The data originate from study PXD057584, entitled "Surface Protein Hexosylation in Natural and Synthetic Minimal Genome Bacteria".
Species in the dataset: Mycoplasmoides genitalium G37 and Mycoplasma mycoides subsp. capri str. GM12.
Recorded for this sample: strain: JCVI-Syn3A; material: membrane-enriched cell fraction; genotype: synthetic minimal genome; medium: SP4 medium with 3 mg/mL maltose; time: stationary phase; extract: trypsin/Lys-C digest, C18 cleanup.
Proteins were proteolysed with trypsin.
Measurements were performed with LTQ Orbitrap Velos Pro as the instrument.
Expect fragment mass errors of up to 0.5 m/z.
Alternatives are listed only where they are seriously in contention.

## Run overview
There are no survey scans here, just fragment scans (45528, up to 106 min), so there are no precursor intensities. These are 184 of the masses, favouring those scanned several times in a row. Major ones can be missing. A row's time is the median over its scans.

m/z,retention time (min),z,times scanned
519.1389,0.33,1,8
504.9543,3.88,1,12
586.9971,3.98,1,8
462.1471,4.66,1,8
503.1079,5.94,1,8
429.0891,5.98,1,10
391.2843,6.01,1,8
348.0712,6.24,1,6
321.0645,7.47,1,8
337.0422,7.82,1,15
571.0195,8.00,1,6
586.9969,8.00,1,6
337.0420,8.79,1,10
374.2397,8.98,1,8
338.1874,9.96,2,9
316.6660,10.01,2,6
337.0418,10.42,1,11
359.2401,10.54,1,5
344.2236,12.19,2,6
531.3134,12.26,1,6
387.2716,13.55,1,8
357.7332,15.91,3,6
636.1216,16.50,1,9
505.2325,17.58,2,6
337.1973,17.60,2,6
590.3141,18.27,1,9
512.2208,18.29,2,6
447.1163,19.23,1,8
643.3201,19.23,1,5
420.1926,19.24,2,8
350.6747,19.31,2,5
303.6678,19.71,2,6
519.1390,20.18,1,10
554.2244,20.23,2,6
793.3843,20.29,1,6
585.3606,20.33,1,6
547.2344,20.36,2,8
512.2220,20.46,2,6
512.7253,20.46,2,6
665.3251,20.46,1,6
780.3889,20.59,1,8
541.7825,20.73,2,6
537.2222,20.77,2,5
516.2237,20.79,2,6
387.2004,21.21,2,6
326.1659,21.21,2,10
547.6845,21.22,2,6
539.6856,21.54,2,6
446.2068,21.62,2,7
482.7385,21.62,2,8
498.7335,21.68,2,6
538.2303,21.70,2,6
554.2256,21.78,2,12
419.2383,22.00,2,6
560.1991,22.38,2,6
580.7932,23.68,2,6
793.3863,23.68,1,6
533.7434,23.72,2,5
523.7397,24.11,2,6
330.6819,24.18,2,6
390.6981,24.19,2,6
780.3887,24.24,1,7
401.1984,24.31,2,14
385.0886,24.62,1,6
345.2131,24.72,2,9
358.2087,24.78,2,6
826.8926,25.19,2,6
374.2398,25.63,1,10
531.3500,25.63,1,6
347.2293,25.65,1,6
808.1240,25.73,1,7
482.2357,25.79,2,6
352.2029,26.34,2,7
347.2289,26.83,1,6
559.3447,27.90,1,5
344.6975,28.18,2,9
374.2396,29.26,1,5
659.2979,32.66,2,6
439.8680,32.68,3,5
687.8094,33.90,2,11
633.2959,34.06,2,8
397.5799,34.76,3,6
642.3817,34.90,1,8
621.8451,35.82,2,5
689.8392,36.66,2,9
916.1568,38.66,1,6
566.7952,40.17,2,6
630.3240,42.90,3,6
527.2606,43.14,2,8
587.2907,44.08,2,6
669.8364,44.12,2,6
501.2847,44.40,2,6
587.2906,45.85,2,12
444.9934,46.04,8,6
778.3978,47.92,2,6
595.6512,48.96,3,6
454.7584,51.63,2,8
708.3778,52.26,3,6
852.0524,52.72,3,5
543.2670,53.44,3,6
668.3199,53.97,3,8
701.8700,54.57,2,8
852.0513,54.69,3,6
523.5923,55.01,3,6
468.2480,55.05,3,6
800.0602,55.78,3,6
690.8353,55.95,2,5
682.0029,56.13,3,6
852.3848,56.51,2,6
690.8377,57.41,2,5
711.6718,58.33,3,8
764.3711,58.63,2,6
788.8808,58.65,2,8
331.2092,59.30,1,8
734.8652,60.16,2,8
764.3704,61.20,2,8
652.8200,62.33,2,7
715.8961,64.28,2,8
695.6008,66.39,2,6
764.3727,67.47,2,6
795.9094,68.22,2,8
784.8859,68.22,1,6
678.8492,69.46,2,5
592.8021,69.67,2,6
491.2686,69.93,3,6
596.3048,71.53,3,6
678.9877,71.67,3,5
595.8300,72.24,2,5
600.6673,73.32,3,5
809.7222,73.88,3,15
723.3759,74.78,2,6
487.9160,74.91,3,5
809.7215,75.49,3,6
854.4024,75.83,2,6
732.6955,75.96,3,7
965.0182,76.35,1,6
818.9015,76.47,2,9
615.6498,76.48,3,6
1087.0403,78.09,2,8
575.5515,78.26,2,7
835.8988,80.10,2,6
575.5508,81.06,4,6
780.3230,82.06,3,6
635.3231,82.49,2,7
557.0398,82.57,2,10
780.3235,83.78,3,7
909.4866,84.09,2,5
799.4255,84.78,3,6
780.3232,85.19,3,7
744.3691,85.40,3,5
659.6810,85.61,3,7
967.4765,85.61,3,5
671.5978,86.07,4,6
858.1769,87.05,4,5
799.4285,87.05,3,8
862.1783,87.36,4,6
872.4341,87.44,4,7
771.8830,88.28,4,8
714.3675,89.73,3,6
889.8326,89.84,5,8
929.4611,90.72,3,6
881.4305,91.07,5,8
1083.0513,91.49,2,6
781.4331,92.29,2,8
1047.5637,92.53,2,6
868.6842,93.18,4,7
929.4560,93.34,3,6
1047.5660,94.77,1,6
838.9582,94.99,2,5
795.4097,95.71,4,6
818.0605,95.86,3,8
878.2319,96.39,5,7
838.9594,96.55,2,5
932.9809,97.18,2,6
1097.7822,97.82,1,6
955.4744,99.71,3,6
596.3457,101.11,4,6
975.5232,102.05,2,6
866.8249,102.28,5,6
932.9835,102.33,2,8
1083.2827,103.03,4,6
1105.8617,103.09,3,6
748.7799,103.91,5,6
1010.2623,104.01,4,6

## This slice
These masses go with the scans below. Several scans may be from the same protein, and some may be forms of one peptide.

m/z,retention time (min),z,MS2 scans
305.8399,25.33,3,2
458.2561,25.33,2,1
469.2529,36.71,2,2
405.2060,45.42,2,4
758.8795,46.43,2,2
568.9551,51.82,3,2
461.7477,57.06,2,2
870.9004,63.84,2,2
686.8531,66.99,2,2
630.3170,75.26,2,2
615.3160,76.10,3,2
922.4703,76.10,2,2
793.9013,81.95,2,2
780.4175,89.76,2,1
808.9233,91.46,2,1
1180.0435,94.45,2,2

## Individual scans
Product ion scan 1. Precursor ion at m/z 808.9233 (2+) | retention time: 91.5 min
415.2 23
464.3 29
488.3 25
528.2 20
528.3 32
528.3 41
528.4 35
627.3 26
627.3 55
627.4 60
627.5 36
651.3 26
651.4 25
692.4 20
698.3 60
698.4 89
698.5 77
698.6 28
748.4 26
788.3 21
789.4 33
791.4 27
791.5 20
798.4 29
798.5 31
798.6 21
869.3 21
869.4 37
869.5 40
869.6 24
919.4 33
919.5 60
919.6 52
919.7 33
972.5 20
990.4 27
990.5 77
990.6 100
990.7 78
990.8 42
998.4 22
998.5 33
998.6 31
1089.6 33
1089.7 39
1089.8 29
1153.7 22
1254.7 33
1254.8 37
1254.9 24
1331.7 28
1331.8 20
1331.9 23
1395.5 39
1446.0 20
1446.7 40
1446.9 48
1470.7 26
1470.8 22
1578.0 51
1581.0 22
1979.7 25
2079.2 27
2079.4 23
Best candidate: [Carbamidomethyl]-DIEIVAINDLTDTK 0.70
Assignments: y(4) 464.3 | y(6) 692.4 | y(8) 919.5 | y(9) 990.6 | y(10) 1089.7 | y(12) 1331.7 | b(3) 415.2 | b(4) 528.3 | b(5) 627.4 | b(6) 698.4 | b(10) 1153.7 | b(11) 1254.8 | b(13) 1470.7 | y(7)-H2O 788.3 | y(9)-H2O 972.5

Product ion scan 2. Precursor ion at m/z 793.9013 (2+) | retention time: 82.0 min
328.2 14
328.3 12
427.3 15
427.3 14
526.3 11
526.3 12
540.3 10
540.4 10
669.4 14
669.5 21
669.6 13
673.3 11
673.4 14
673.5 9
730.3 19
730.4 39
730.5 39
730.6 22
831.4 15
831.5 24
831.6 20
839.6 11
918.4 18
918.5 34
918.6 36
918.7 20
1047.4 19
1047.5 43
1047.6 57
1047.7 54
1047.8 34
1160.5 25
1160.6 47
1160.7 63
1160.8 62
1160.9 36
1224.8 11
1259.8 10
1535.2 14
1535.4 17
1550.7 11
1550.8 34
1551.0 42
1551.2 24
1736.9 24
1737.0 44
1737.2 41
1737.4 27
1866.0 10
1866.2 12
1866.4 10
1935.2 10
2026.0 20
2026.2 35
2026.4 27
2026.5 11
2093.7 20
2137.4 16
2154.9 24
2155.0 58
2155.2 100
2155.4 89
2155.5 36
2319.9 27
Best candidate: VDLVIESTGFYTDK 0.90
Assignments: y(4) 526.3 | y(5) 673.4 | y(6) 730.4 | y(7) 831.5 | y(8) 918.6 | y(9) 1047.6 | y(10) 1160.7 | y(11) 1259.8 | b(3) 328.2 | b(4) 427.3 | b(5) 540.4 | b(6) 669.5 | b(11) 1224.8 | b(8)-H2O 839.6

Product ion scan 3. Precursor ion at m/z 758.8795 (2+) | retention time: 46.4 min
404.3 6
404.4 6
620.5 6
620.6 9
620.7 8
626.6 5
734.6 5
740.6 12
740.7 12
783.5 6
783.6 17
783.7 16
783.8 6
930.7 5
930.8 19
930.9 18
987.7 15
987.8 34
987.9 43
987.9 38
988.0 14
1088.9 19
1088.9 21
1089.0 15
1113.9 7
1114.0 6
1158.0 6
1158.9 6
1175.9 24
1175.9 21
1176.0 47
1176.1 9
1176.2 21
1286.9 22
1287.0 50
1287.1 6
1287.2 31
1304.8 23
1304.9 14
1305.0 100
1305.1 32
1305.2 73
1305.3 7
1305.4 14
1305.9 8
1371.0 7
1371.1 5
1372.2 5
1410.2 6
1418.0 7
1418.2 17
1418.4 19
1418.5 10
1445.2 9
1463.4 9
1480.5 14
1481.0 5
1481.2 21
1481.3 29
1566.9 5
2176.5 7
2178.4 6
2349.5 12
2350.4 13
Best candidate: VIESTGFYTDKEK 0.90
Assignments: y(3) 404.4 | y(5) 620.6 | y(6) 783.6 | y(7) 930.8 | y(8) 987.9 | y(9) 1088.9 | y(10) 1176.0 | y(11) 1305.0 | y(12) 1418.2 | b(7) 734.6 | b(10) 1113.9 | b(12) 1371.0 | y(10)-H2O 1158.0 | y(11)-H2O 1286.9

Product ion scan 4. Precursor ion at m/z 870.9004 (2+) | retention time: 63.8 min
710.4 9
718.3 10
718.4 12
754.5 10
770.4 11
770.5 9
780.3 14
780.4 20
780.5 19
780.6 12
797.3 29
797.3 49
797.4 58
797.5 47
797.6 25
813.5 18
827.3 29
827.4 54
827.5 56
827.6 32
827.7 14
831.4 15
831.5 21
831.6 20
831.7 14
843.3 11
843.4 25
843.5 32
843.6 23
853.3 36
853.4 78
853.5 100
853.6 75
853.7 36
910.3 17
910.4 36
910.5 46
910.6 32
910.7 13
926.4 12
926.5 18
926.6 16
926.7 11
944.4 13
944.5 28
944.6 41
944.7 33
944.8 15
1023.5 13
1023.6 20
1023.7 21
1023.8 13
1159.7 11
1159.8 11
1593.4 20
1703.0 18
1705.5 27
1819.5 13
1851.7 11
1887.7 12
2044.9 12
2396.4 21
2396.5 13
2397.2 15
Best candidate: SLTSDDVIISGASC[Carbamidomethyl]TTN 0.90
Assignments: y(7) 710.4 | y(8) 797.4 | y(9) 910.5 | y(10) 1023.7 | b(7) 718.4 | b(8) 831.5 | b(9) 944.6 | b(12) 1159.8 | y(8)-NH3 780.4 | b(8)-H2O 813.5 | b(9)-H2O 926.5

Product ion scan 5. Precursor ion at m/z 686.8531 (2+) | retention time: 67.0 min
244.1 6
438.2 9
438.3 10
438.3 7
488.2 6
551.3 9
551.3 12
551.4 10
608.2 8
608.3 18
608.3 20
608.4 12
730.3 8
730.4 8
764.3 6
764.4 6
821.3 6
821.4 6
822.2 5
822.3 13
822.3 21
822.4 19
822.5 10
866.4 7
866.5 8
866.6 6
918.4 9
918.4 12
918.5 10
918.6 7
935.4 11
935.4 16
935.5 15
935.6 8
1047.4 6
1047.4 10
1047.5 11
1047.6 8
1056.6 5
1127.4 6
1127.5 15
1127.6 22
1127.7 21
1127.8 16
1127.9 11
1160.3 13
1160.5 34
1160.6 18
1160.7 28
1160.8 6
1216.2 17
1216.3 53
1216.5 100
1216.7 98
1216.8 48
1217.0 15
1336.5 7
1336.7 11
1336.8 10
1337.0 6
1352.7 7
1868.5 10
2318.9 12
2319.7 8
Against scan 2, the neutral mass is about 214.10 Da lighter. Recurring here: that scan's y(6), y(8), y(9) and y(10).
Best candidate: LVIESTGFYTDK 0.75
Assignments: y(6) 730.4 | y(8) 918.4 | y(9) 1047.5 | y(10) 1160.5 | y(2)-H2O 244.1 | b(4)-NH3 438.3

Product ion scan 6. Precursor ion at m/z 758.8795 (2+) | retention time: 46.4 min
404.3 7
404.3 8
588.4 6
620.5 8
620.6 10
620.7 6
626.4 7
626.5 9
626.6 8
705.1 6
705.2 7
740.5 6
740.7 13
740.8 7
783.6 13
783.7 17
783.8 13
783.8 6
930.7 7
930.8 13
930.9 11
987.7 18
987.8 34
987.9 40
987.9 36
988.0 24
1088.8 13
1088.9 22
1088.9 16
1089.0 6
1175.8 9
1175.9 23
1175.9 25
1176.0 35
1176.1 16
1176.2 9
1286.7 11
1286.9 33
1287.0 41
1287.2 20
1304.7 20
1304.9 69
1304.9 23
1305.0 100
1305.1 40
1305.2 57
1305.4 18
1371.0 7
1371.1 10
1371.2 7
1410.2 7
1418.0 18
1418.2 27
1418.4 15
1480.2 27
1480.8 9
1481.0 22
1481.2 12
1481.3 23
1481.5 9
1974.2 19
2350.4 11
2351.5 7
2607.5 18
The same precursor as scan 3 and at about the same time. The peaks in common include scan 3's y(5), y(6), y(7), y(8), y(9), y(10), y(11) and y(12).
Best candidate: VIESTGFYTDKEK 0.90
Assignments: y(3) 404.3 | y(5) 620.6 | y(6) 783.7 | y(7) 930.8 | y(8) 987.9 | y(9) 1088.9 | y(10) 1176.0 | y(10)++ 588.4 | y(11) 1305.0 | y(12) 1418.2 | b(12) 1371.1

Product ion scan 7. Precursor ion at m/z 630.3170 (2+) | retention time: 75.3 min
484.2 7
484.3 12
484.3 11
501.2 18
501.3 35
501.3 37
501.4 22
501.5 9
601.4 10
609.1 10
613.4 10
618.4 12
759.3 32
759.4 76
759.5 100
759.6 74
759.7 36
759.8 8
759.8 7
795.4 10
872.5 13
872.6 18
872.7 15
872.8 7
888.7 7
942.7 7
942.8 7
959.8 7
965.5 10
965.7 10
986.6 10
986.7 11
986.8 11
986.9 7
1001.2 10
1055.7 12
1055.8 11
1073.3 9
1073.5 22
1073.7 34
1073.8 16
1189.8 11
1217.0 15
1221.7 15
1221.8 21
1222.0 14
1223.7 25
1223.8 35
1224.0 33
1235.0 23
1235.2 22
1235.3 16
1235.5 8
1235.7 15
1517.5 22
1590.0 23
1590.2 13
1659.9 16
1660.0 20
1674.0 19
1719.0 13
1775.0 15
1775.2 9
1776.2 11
Best candidate: DASNLPWSELK 0.90
Assignments: y(6) 759.5 | y(7) 872.6 | y(8) 986.7 | y(9) 1073.7 | b(5) 501.3 | y(9)-H2O 1055.7 | b(5)-NH3 484.3

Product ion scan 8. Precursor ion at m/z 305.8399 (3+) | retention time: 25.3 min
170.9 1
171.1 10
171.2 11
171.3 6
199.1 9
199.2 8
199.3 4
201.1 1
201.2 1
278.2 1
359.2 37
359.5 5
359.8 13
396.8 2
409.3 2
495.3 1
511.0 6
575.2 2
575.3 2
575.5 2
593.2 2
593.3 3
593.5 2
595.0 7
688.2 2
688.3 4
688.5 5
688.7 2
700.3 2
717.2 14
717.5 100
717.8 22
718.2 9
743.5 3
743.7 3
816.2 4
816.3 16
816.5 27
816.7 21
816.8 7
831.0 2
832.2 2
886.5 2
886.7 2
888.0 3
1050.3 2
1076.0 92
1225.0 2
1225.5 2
Best candidate: unassigned

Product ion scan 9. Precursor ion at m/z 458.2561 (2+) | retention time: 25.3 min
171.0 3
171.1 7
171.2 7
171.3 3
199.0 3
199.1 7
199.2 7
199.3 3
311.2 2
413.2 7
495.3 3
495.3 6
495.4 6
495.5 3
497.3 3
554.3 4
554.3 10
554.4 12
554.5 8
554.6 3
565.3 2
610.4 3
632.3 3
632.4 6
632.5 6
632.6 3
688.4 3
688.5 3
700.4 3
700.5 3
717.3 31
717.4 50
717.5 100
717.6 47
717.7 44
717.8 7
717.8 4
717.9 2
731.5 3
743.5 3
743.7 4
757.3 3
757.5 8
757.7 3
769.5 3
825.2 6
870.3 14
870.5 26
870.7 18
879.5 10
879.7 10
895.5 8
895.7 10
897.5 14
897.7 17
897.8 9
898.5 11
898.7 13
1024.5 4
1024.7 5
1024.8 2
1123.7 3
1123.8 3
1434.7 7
Best candidate: VVYGVNHK 0.80
Assignments: y(4) 497.3 | y(5) 554.4 | y(6) 717.5 | b(2) 199.1 | b(6) 632.4 | b(7) 769.5 | y(6)-NH3 700.5 | a(2) 171.2

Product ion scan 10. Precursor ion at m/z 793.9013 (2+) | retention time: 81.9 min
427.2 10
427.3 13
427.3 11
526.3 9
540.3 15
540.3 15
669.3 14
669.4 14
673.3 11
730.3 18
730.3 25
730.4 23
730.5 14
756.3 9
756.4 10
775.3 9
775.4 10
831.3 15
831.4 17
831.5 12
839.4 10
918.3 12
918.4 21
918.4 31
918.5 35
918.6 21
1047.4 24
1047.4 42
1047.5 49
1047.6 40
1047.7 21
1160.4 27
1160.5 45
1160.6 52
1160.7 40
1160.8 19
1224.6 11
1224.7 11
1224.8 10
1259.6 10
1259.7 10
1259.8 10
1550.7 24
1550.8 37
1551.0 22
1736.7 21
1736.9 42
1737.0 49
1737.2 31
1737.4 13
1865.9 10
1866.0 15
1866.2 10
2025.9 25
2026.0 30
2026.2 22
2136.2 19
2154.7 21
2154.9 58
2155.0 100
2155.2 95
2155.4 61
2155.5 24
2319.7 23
Same precursor as scan 2 and at about the same time. Recurring here: that scan's y(4), y(5), y(6), y(7), y(8), y(9), y(10) and y(11).
Best candidate: VDLVIESTGFYTDK 0.90
Assignments: y(4) 526.3 | y(5) 673.3 | y(6) 730.3 | y(7) 831.4 | y(8) 918.5 | y(9) 1047.5 | y(10) 1160.6 | y(11) 1259.8 | b(4) 427.3 | b(5) 540.3 | b(6) 669.4 | b(7) 756.4 | b(11) 1224.7 | b(8)-H2O 839.4

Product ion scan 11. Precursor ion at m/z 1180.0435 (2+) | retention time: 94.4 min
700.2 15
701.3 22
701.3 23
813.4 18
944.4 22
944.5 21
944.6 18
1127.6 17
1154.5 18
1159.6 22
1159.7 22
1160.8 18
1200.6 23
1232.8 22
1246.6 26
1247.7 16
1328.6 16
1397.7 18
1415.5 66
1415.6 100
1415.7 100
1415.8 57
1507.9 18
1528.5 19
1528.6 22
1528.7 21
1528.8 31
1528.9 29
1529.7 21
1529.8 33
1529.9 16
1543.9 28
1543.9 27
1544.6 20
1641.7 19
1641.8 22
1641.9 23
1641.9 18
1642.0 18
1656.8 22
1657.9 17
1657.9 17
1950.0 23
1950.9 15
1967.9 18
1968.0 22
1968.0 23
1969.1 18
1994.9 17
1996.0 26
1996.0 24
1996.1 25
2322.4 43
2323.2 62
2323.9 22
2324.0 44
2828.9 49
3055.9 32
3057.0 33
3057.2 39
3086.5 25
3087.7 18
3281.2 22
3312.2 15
Relative to scan 4, this peptide measures about 618.29 Da heavier. The peaks in common include that scan's b(9) and b(12). Shifted by that mass: that scan's y(7) to 1328.6 (y(12) here), y(8) to 1415.6 (y(13) here), y(9) to 1528.8 (y(14) here), y(10) to 1641.9 (y(15) here).
Best candidate: SLTSDDVIISGASC[Carbamidomethyl]TTNC[Carbamidomethyl]LTPF 0.90
Assignments: y(10) 1200.6 | y(12) 1328.6 | y(13) 1415.6 | y(14) 1528.8 | y(15) 1641.9 | b(9) 944.4 | b(12) 1159.7 | b(13) 1246.6 | b(15) 1507.9 | b(19) 1996.0 | y(13)-H2O 1397.7 | b(7)-NH3 701.3 | b(8)-H2O 813.4 | a(19) 1968.0 | b(12) isotope 1160.8 | b(13) isotope 1247.7

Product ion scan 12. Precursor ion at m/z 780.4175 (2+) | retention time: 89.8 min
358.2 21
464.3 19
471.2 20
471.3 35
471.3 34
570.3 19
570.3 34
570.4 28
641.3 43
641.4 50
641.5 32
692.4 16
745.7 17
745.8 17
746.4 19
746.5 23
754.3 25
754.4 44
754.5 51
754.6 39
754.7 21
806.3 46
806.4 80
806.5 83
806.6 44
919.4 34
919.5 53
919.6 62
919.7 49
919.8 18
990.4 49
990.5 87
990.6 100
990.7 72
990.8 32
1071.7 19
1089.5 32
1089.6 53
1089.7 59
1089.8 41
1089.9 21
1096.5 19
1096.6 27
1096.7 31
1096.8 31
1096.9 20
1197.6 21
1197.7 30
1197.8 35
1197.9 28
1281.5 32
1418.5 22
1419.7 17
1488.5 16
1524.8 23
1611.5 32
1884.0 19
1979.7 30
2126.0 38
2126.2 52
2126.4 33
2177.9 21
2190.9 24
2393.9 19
Best candidate: DIEIVAINDLTDTK 0.90
Assignments: y(4) 464.3 | y(6) 692.4 | y(7) 806.5 | y(8) 919.6 | y(9) 990.6 | y(10) 1089.7 | b(3) 358.2 | b(4) 471.3 | b(5) 570.3 | b(6) 641.4 | b(7) 754.5 | b(10) 1096.7 | b(11) 1197.8 | y(10)-H2O 1071.7

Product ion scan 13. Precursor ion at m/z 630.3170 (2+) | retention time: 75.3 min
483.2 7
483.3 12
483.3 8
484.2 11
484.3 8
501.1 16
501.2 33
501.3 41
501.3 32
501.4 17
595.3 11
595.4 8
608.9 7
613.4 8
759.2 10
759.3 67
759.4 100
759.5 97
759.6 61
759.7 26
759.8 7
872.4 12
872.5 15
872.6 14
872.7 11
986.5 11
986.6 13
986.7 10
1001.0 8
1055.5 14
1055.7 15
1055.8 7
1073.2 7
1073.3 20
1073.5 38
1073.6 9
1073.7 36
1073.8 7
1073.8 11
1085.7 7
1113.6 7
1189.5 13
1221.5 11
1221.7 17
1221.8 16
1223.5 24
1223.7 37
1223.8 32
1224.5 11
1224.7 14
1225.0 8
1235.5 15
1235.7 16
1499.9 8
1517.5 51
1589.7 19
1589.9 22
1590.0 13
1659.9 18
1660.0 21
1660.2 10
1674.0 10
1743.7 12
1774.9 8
Same precursor as scan 7 and at about the same time. The peaks in common include that scan's b(5), y(6), y(7), y(8) and y(9).
Best candidate: DASNLPWSELK 0.90
Assignments: y(6) 759.4 | y(7) 872.5 | y(8) 986.6 | y(9) 1073.5 | b(5) 501.3 | b(10) 1113.6 | y(9)-H2O 1055.7 | b(5)-H2O 483.3 | a(10) 1085.7

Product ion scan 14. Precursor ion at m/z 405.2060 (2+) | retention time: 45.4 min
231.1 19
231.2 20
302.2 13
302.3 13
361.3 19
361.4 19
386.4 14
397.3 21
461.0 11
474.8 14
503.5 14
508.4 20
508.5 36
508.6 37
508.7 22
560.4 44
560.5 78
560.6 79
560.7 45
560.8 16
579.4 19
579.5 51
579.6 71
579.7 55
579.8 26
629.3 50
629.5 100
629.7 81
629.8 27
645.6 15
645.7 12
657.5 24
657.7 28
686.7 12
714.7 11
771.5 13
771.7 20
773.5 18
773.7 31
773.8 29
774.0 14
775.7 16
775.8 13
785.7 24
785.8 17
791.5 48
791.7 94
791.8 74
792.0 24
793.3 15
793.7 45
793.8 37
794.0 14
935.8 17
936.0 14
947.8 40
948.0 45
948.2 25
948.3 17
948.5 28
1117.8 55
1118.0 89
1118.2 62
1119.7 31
Best candidate: DDAFTIK 0.25
Assignments: y(3) 361.4 | y(4) 508.6 | y(5) 579.6 | b(2) 231.2 | b(3) 302.2

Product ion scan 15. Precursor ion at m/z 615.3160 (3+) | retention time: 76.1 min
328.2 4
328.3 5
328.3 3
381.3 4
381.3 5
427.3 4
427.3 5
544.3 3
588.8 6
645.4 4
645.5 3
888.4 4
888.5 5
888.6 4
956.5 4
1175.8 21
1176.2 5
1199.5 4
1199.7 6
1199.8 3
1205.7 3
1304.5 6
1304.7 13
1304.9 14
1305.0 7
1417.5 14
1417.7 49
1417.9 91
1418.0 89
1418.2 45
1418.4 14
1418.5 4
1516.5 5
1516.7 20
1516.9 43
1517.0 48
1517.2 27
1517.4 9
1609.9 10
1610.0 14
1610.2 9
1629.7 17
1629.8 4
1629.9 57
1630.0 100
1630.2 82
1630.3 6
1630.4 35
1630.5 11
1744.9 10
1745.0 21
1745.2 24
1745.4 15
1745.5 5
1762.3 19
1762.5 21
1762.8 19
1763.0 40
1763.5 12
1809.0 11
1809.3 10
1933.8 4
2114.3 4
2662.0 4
Against scan 2, this peptide measures about 257.14 Da heavier. Shared peaks include that scan's b(3) and b(4). Shifted by that mass: scan 2's y(8) to 1175.8 (y(10) here), y(9) to 1304.9 (y(11) here), y(10) to 1417.9 (y(12) here), y(11) to 1517.0 (y(13) here).
Best candidate: VDLVIESTGFYTDKEK 0.90
Assignments: y(10) 1175.8 | y(10)++ 588.8 | y(11) 1304.9 | y(12) 1417.9 | y(13) 1517.0 | y(14) 1630.0 | y(14)+++ 544.3 | y(15) 1745.2 | b(3) 328.3 | b(4) 427.3

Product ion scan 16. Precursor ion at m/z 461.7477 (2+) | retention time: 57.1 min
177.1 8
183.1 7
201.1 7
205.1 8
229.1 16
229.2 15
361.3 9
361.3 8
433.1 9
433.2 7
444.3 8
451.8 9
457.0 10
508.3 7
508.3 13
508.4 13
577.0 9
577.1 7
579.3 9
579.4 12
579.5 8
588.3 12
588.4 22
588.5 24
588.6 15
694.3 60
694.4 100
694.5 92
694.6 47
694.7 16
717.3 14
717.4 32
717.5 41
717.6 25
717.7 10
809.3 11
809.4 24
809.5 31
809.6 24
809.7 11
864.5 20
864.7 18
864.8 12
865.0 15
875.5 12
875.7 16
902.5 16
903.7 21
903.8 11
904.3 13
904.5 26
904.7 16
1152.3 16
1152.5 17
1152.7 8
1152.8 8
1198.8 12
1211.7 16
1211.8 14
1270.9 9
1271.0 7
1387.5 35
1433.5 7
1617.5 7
Best candidate: LDDAFTIK 0.90
Assignments: y(3) 361.3 | y(4) 508.3 | y(5) 579.4 | y(6) 694.4 | y(7) 809.5 | b(2) 229.1 | a(2) 201.1

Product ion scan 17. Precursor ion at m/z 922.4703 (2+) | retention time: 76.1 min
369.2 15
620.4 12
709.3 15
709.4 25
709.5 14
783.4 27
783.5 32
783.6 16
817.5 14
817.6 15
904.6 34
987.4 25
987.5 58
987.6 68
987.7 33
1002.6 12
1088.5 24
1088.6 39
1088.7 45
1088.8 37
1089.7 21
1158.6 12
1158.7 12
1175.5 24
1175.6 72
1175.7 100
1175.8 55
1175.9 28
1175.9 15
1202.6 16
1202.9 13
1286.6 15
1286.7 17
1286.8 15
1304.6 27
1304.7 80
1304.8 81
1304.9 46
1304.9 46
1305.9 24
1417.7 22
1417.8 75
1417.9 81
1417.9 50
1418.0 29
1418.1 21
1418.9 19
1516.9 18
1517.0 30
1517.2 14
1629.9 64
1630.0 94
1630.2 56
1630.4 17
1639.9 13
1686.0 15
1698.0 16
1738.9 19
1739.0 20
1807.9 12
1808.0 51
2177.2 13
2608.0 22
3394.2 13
Same neutral mass as scan 15, at another charge and at about the same time. The peaks in common include that scan's y(10), y(11), y(12), y(13) and y(14).
Best candidate: VDLVIESTGFYTDKEK 0.90
Assignments: y(5) 620.4 | y(6) 783.5 | y(8) 987.6 | y(9) 1088.7 | y(10) 1175.7 | y(11) 1304.8 | y(12) 1417.9 | y(12)++ 709.4 | y(13) 1517.0 | y(14) 1630.0 | b(15) 1698.0 | y(10)-NH3 1158.7 | y(11)-H2O 1286.7

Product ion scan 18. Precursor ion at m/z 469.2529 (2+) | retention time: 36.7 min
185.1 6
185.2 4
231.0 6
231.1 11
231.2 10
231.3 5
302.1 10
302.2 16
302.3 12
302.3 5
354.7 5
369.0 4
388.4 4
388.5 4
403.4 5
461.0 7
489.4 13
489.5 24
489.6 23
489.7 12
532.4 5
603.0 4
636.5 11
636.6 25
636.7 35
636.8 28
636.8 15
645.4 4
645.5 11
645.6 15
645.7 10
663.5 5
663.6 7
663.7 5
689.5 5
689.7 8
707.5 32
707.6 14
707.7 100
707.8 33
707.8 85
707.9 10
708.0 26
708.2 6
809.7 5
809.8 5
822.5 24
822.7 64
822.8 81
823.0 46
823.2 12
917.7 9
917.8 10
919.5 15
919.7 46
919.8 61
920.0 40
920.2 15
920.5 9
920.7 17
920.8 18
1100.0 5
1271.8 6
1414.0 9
Best candidate: DDAFTIKK 0.90
Assignments: y(3) 388.4 | y(4) 489.5 | y(5) 636.7 | y(6) 707.7 | y(6)++ 354.7 | y(7) 822.8 | b(2) 231.1 | b(3) 302.2 | b(6) 663.6 | y(6)-H2O 689.7 | b(5)-H2O 532.4 | b(6)-H2O 645.6

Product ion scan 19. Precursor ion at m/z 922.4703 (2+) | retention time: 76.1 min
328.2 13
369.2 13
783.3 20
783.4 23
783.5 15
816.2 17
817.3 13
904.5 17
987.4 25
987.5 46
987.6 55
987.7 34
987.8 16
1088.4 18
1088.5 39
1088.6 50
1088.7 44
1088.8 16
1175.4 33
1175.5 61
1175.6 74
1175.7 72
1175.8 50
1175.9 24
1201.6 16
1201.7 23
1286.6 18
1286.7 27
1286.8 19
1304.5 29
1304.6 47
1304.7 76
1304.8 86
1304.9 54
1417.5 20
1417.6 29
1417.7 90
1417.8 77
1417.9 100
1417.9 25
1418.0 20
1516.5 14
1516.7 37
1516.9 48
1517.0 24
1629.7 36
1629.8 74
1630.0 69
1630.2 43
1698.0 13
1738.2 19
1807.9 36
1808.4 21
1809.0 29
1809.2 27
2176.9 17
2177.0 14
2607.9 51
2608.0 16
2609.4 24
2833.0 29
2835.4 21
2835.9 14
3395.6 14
Same precursor as scan 17 and at about the same time. The peaks in common include scan 17's y(6), y(8), y(9), y(10), y(11), y(12), y(13) and y(14).
Best candidate: VDLVIESTGFYTDKEK 0.99
Assignments: y(6) 783.4 | y(8) 987.6 | y(9) 1088.6 | y(10) 1175.6 | y(11) 1304.8 | y(12) 1417.9 | y(13) 1516.9 | y(14) 1629.8 | b(3) 328.2 | b(15) 1698.0 | y(11)-H2O 1286.7

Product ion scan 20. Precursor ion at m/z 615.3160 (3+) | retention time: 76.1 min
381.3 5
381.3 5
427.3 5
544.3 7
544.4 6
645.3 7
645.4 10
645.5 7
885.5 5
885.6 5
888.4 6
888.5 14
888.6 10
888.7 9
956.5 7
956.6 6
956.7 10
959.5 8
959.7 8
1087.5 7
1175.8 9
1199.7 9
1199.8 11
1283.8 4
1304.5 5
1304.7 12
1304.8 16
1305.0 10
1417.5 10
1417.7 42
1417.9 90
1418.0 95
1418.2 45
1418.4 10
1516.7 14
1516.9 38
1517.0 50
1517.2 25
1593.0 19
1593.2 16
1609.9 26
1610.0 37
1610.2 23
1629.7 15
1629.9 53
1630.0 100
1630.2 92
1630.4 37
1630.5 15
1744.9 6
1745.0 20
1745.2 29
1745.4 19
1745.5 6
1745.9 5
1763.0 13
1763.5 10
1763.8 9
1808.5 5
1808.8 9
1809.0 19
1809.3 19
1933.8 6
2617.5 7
The same precursor as scan 15 and at about the same time. The peaks in common include scan 15's b(4), y(10), y(11), y(12), y(13), y(14), y(14)+++ and y(15).
Best candidate: VDLVIESTGFYTDKEK 0.90
Assignments: y(10) 1175.8 | y(11) 1304.8 | y(12) 1418.0 | y(13) 1517.0 | y(14) 1630.0 | y(14)+++ 544.3 | y(15) 1745.2 | b(4) 427.3

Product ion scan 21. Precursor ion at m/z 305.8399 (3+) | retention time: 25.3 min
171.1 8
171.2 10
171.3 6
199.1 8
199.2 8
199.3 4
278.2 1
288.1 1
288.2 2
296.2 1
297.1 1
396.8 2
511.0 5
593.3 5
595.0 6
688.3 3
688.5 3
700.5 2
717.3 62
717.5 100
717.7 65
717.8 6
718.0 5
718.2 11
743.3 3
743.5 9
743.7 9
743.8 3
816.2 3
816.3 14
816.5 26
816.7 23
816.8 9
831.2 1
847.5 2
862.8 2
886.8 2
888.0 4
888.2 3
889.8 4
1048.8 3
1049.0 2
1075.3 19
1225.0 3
Best candidate: unassigned

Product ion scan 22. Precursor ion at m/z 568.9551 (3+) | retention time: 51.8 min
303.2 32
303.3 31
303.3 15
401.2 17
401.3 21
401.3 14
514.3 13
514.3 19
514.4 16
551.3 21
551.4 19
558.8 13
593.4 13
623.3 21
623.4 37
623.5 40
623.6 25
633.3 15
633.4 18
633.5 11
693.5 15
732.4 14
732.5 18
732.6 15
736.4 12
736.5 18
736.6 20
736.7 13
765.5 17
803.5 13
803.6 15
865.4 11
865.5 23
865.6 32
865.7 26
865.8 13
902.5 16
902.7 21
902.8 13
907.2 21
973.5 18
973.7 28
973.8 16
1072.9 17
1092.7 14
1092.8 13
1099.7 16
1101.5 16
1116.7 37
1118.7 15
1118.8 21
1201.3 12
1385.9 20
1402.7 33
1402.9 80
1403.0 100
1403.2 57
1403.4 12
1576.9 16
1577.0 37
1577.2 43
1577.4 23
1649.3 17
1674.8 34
Best candidate: KGFMTTVHAVTNDQR 0.90
Assignments: y(2) 303.2 | y(5) 633.4 | y(6) 732.5 | y(7) 803.6 | y(14) 1577.2 | b(7) 765.5 | b(8) 902.7 | b(9) 973.7 | b(10) 1072.9 | b(13) 1403.0 | y(3)-NH3 401.3 | y(4)-H2O 514.3

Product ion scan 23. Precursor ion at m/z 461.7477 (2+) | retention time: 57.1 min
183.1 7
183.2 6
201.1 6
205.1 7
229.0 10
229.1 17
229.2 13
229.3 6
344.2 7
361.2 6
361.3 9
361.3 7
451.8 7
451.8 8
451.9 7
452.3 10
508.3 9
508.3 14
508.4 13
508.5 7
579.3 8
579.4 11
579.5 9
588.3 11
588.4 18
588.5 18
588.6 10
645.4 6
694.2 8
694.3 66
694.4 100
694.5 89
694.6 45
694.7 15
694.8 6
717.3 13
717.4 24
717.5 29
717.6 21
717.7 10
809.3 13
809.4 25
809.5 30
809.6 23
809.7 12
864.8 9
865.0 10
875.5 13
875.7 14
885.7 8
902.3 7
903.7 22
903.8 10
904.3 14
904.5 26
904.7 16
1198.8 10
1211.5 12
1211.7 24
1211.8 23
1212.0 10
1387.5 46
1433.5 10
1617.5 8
The same precursor as scan 16 and at about the same time. Recurring here: scan 16's b(2), y(3), y(4), y(5), y(6) and y(7).
Best candidate: LDDAFTIK 0.90
Assignments: y(3) 361.3 | y(4) 508.3 | y(5) 579.4 | y(6) 694.4 | y(7) 809.5 | b(2) 229.1 | b(6)-H2O 645.4 | a(2) 201.1

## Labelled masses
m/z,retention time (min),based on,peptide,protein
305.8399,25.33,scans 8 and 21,not assigned,-
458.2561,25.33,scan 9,VVYGVNHK (uncertain),"gap, if the peptide is right"
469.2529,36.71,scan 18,DDAFTIKK,gap
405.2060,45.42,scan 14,DDAFTIK (only a guess),"gap, if the peptide is right"
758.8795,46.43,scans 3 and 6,VIESTGFYTDKEK,gap
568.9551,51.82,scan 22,KGFMTTVHAVTNDQR,gap
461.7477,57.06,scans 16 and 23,LDDAFTIK,gap
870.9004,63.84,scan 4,SLTSDDVIISGASC[Carbamidomethyl]TTN,gap
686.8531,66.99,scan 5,LVIESTGFYTDK (uncertain),"gap, if the peptide is right"
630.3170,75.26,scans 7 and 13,DASNLPWSELK,gap
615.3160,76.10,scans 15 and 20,VDLVIESTGFYTDKEK,gap
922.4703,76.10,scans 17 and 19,VDLVIESTGFYTDKEK,gap
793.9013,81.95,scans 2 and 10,VDLVIESTGFYTDK,gap
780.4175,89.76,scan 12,DIEIVAINDLTDTK,gap
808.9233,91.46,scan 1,[Carbamidomethyl]-DIEIVAINDLTDTK (uncertain),"gap, if the peptide is right"
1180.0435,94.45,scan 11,SLTSDDVIISGASC[Carbamidomethyl]TTNC[Carbamidomethyl]LTPF,gap

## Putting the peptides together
- Scans 2, 3, 4, 6, 7, 10, 11, 12, 13, 15, 16, 17, 18, 19, 20, 22 and 23: 10 peptides of Glyceraldehyde-3-phosphate dehydrogenase (gap, A0AAE2EJ88, Mycoplasma mycoides). These scans cover residues 25-38, 79-105, 138-159 and 163-185 of its 338 residues. Scans 1, 5, 9 and 14 may belong here too.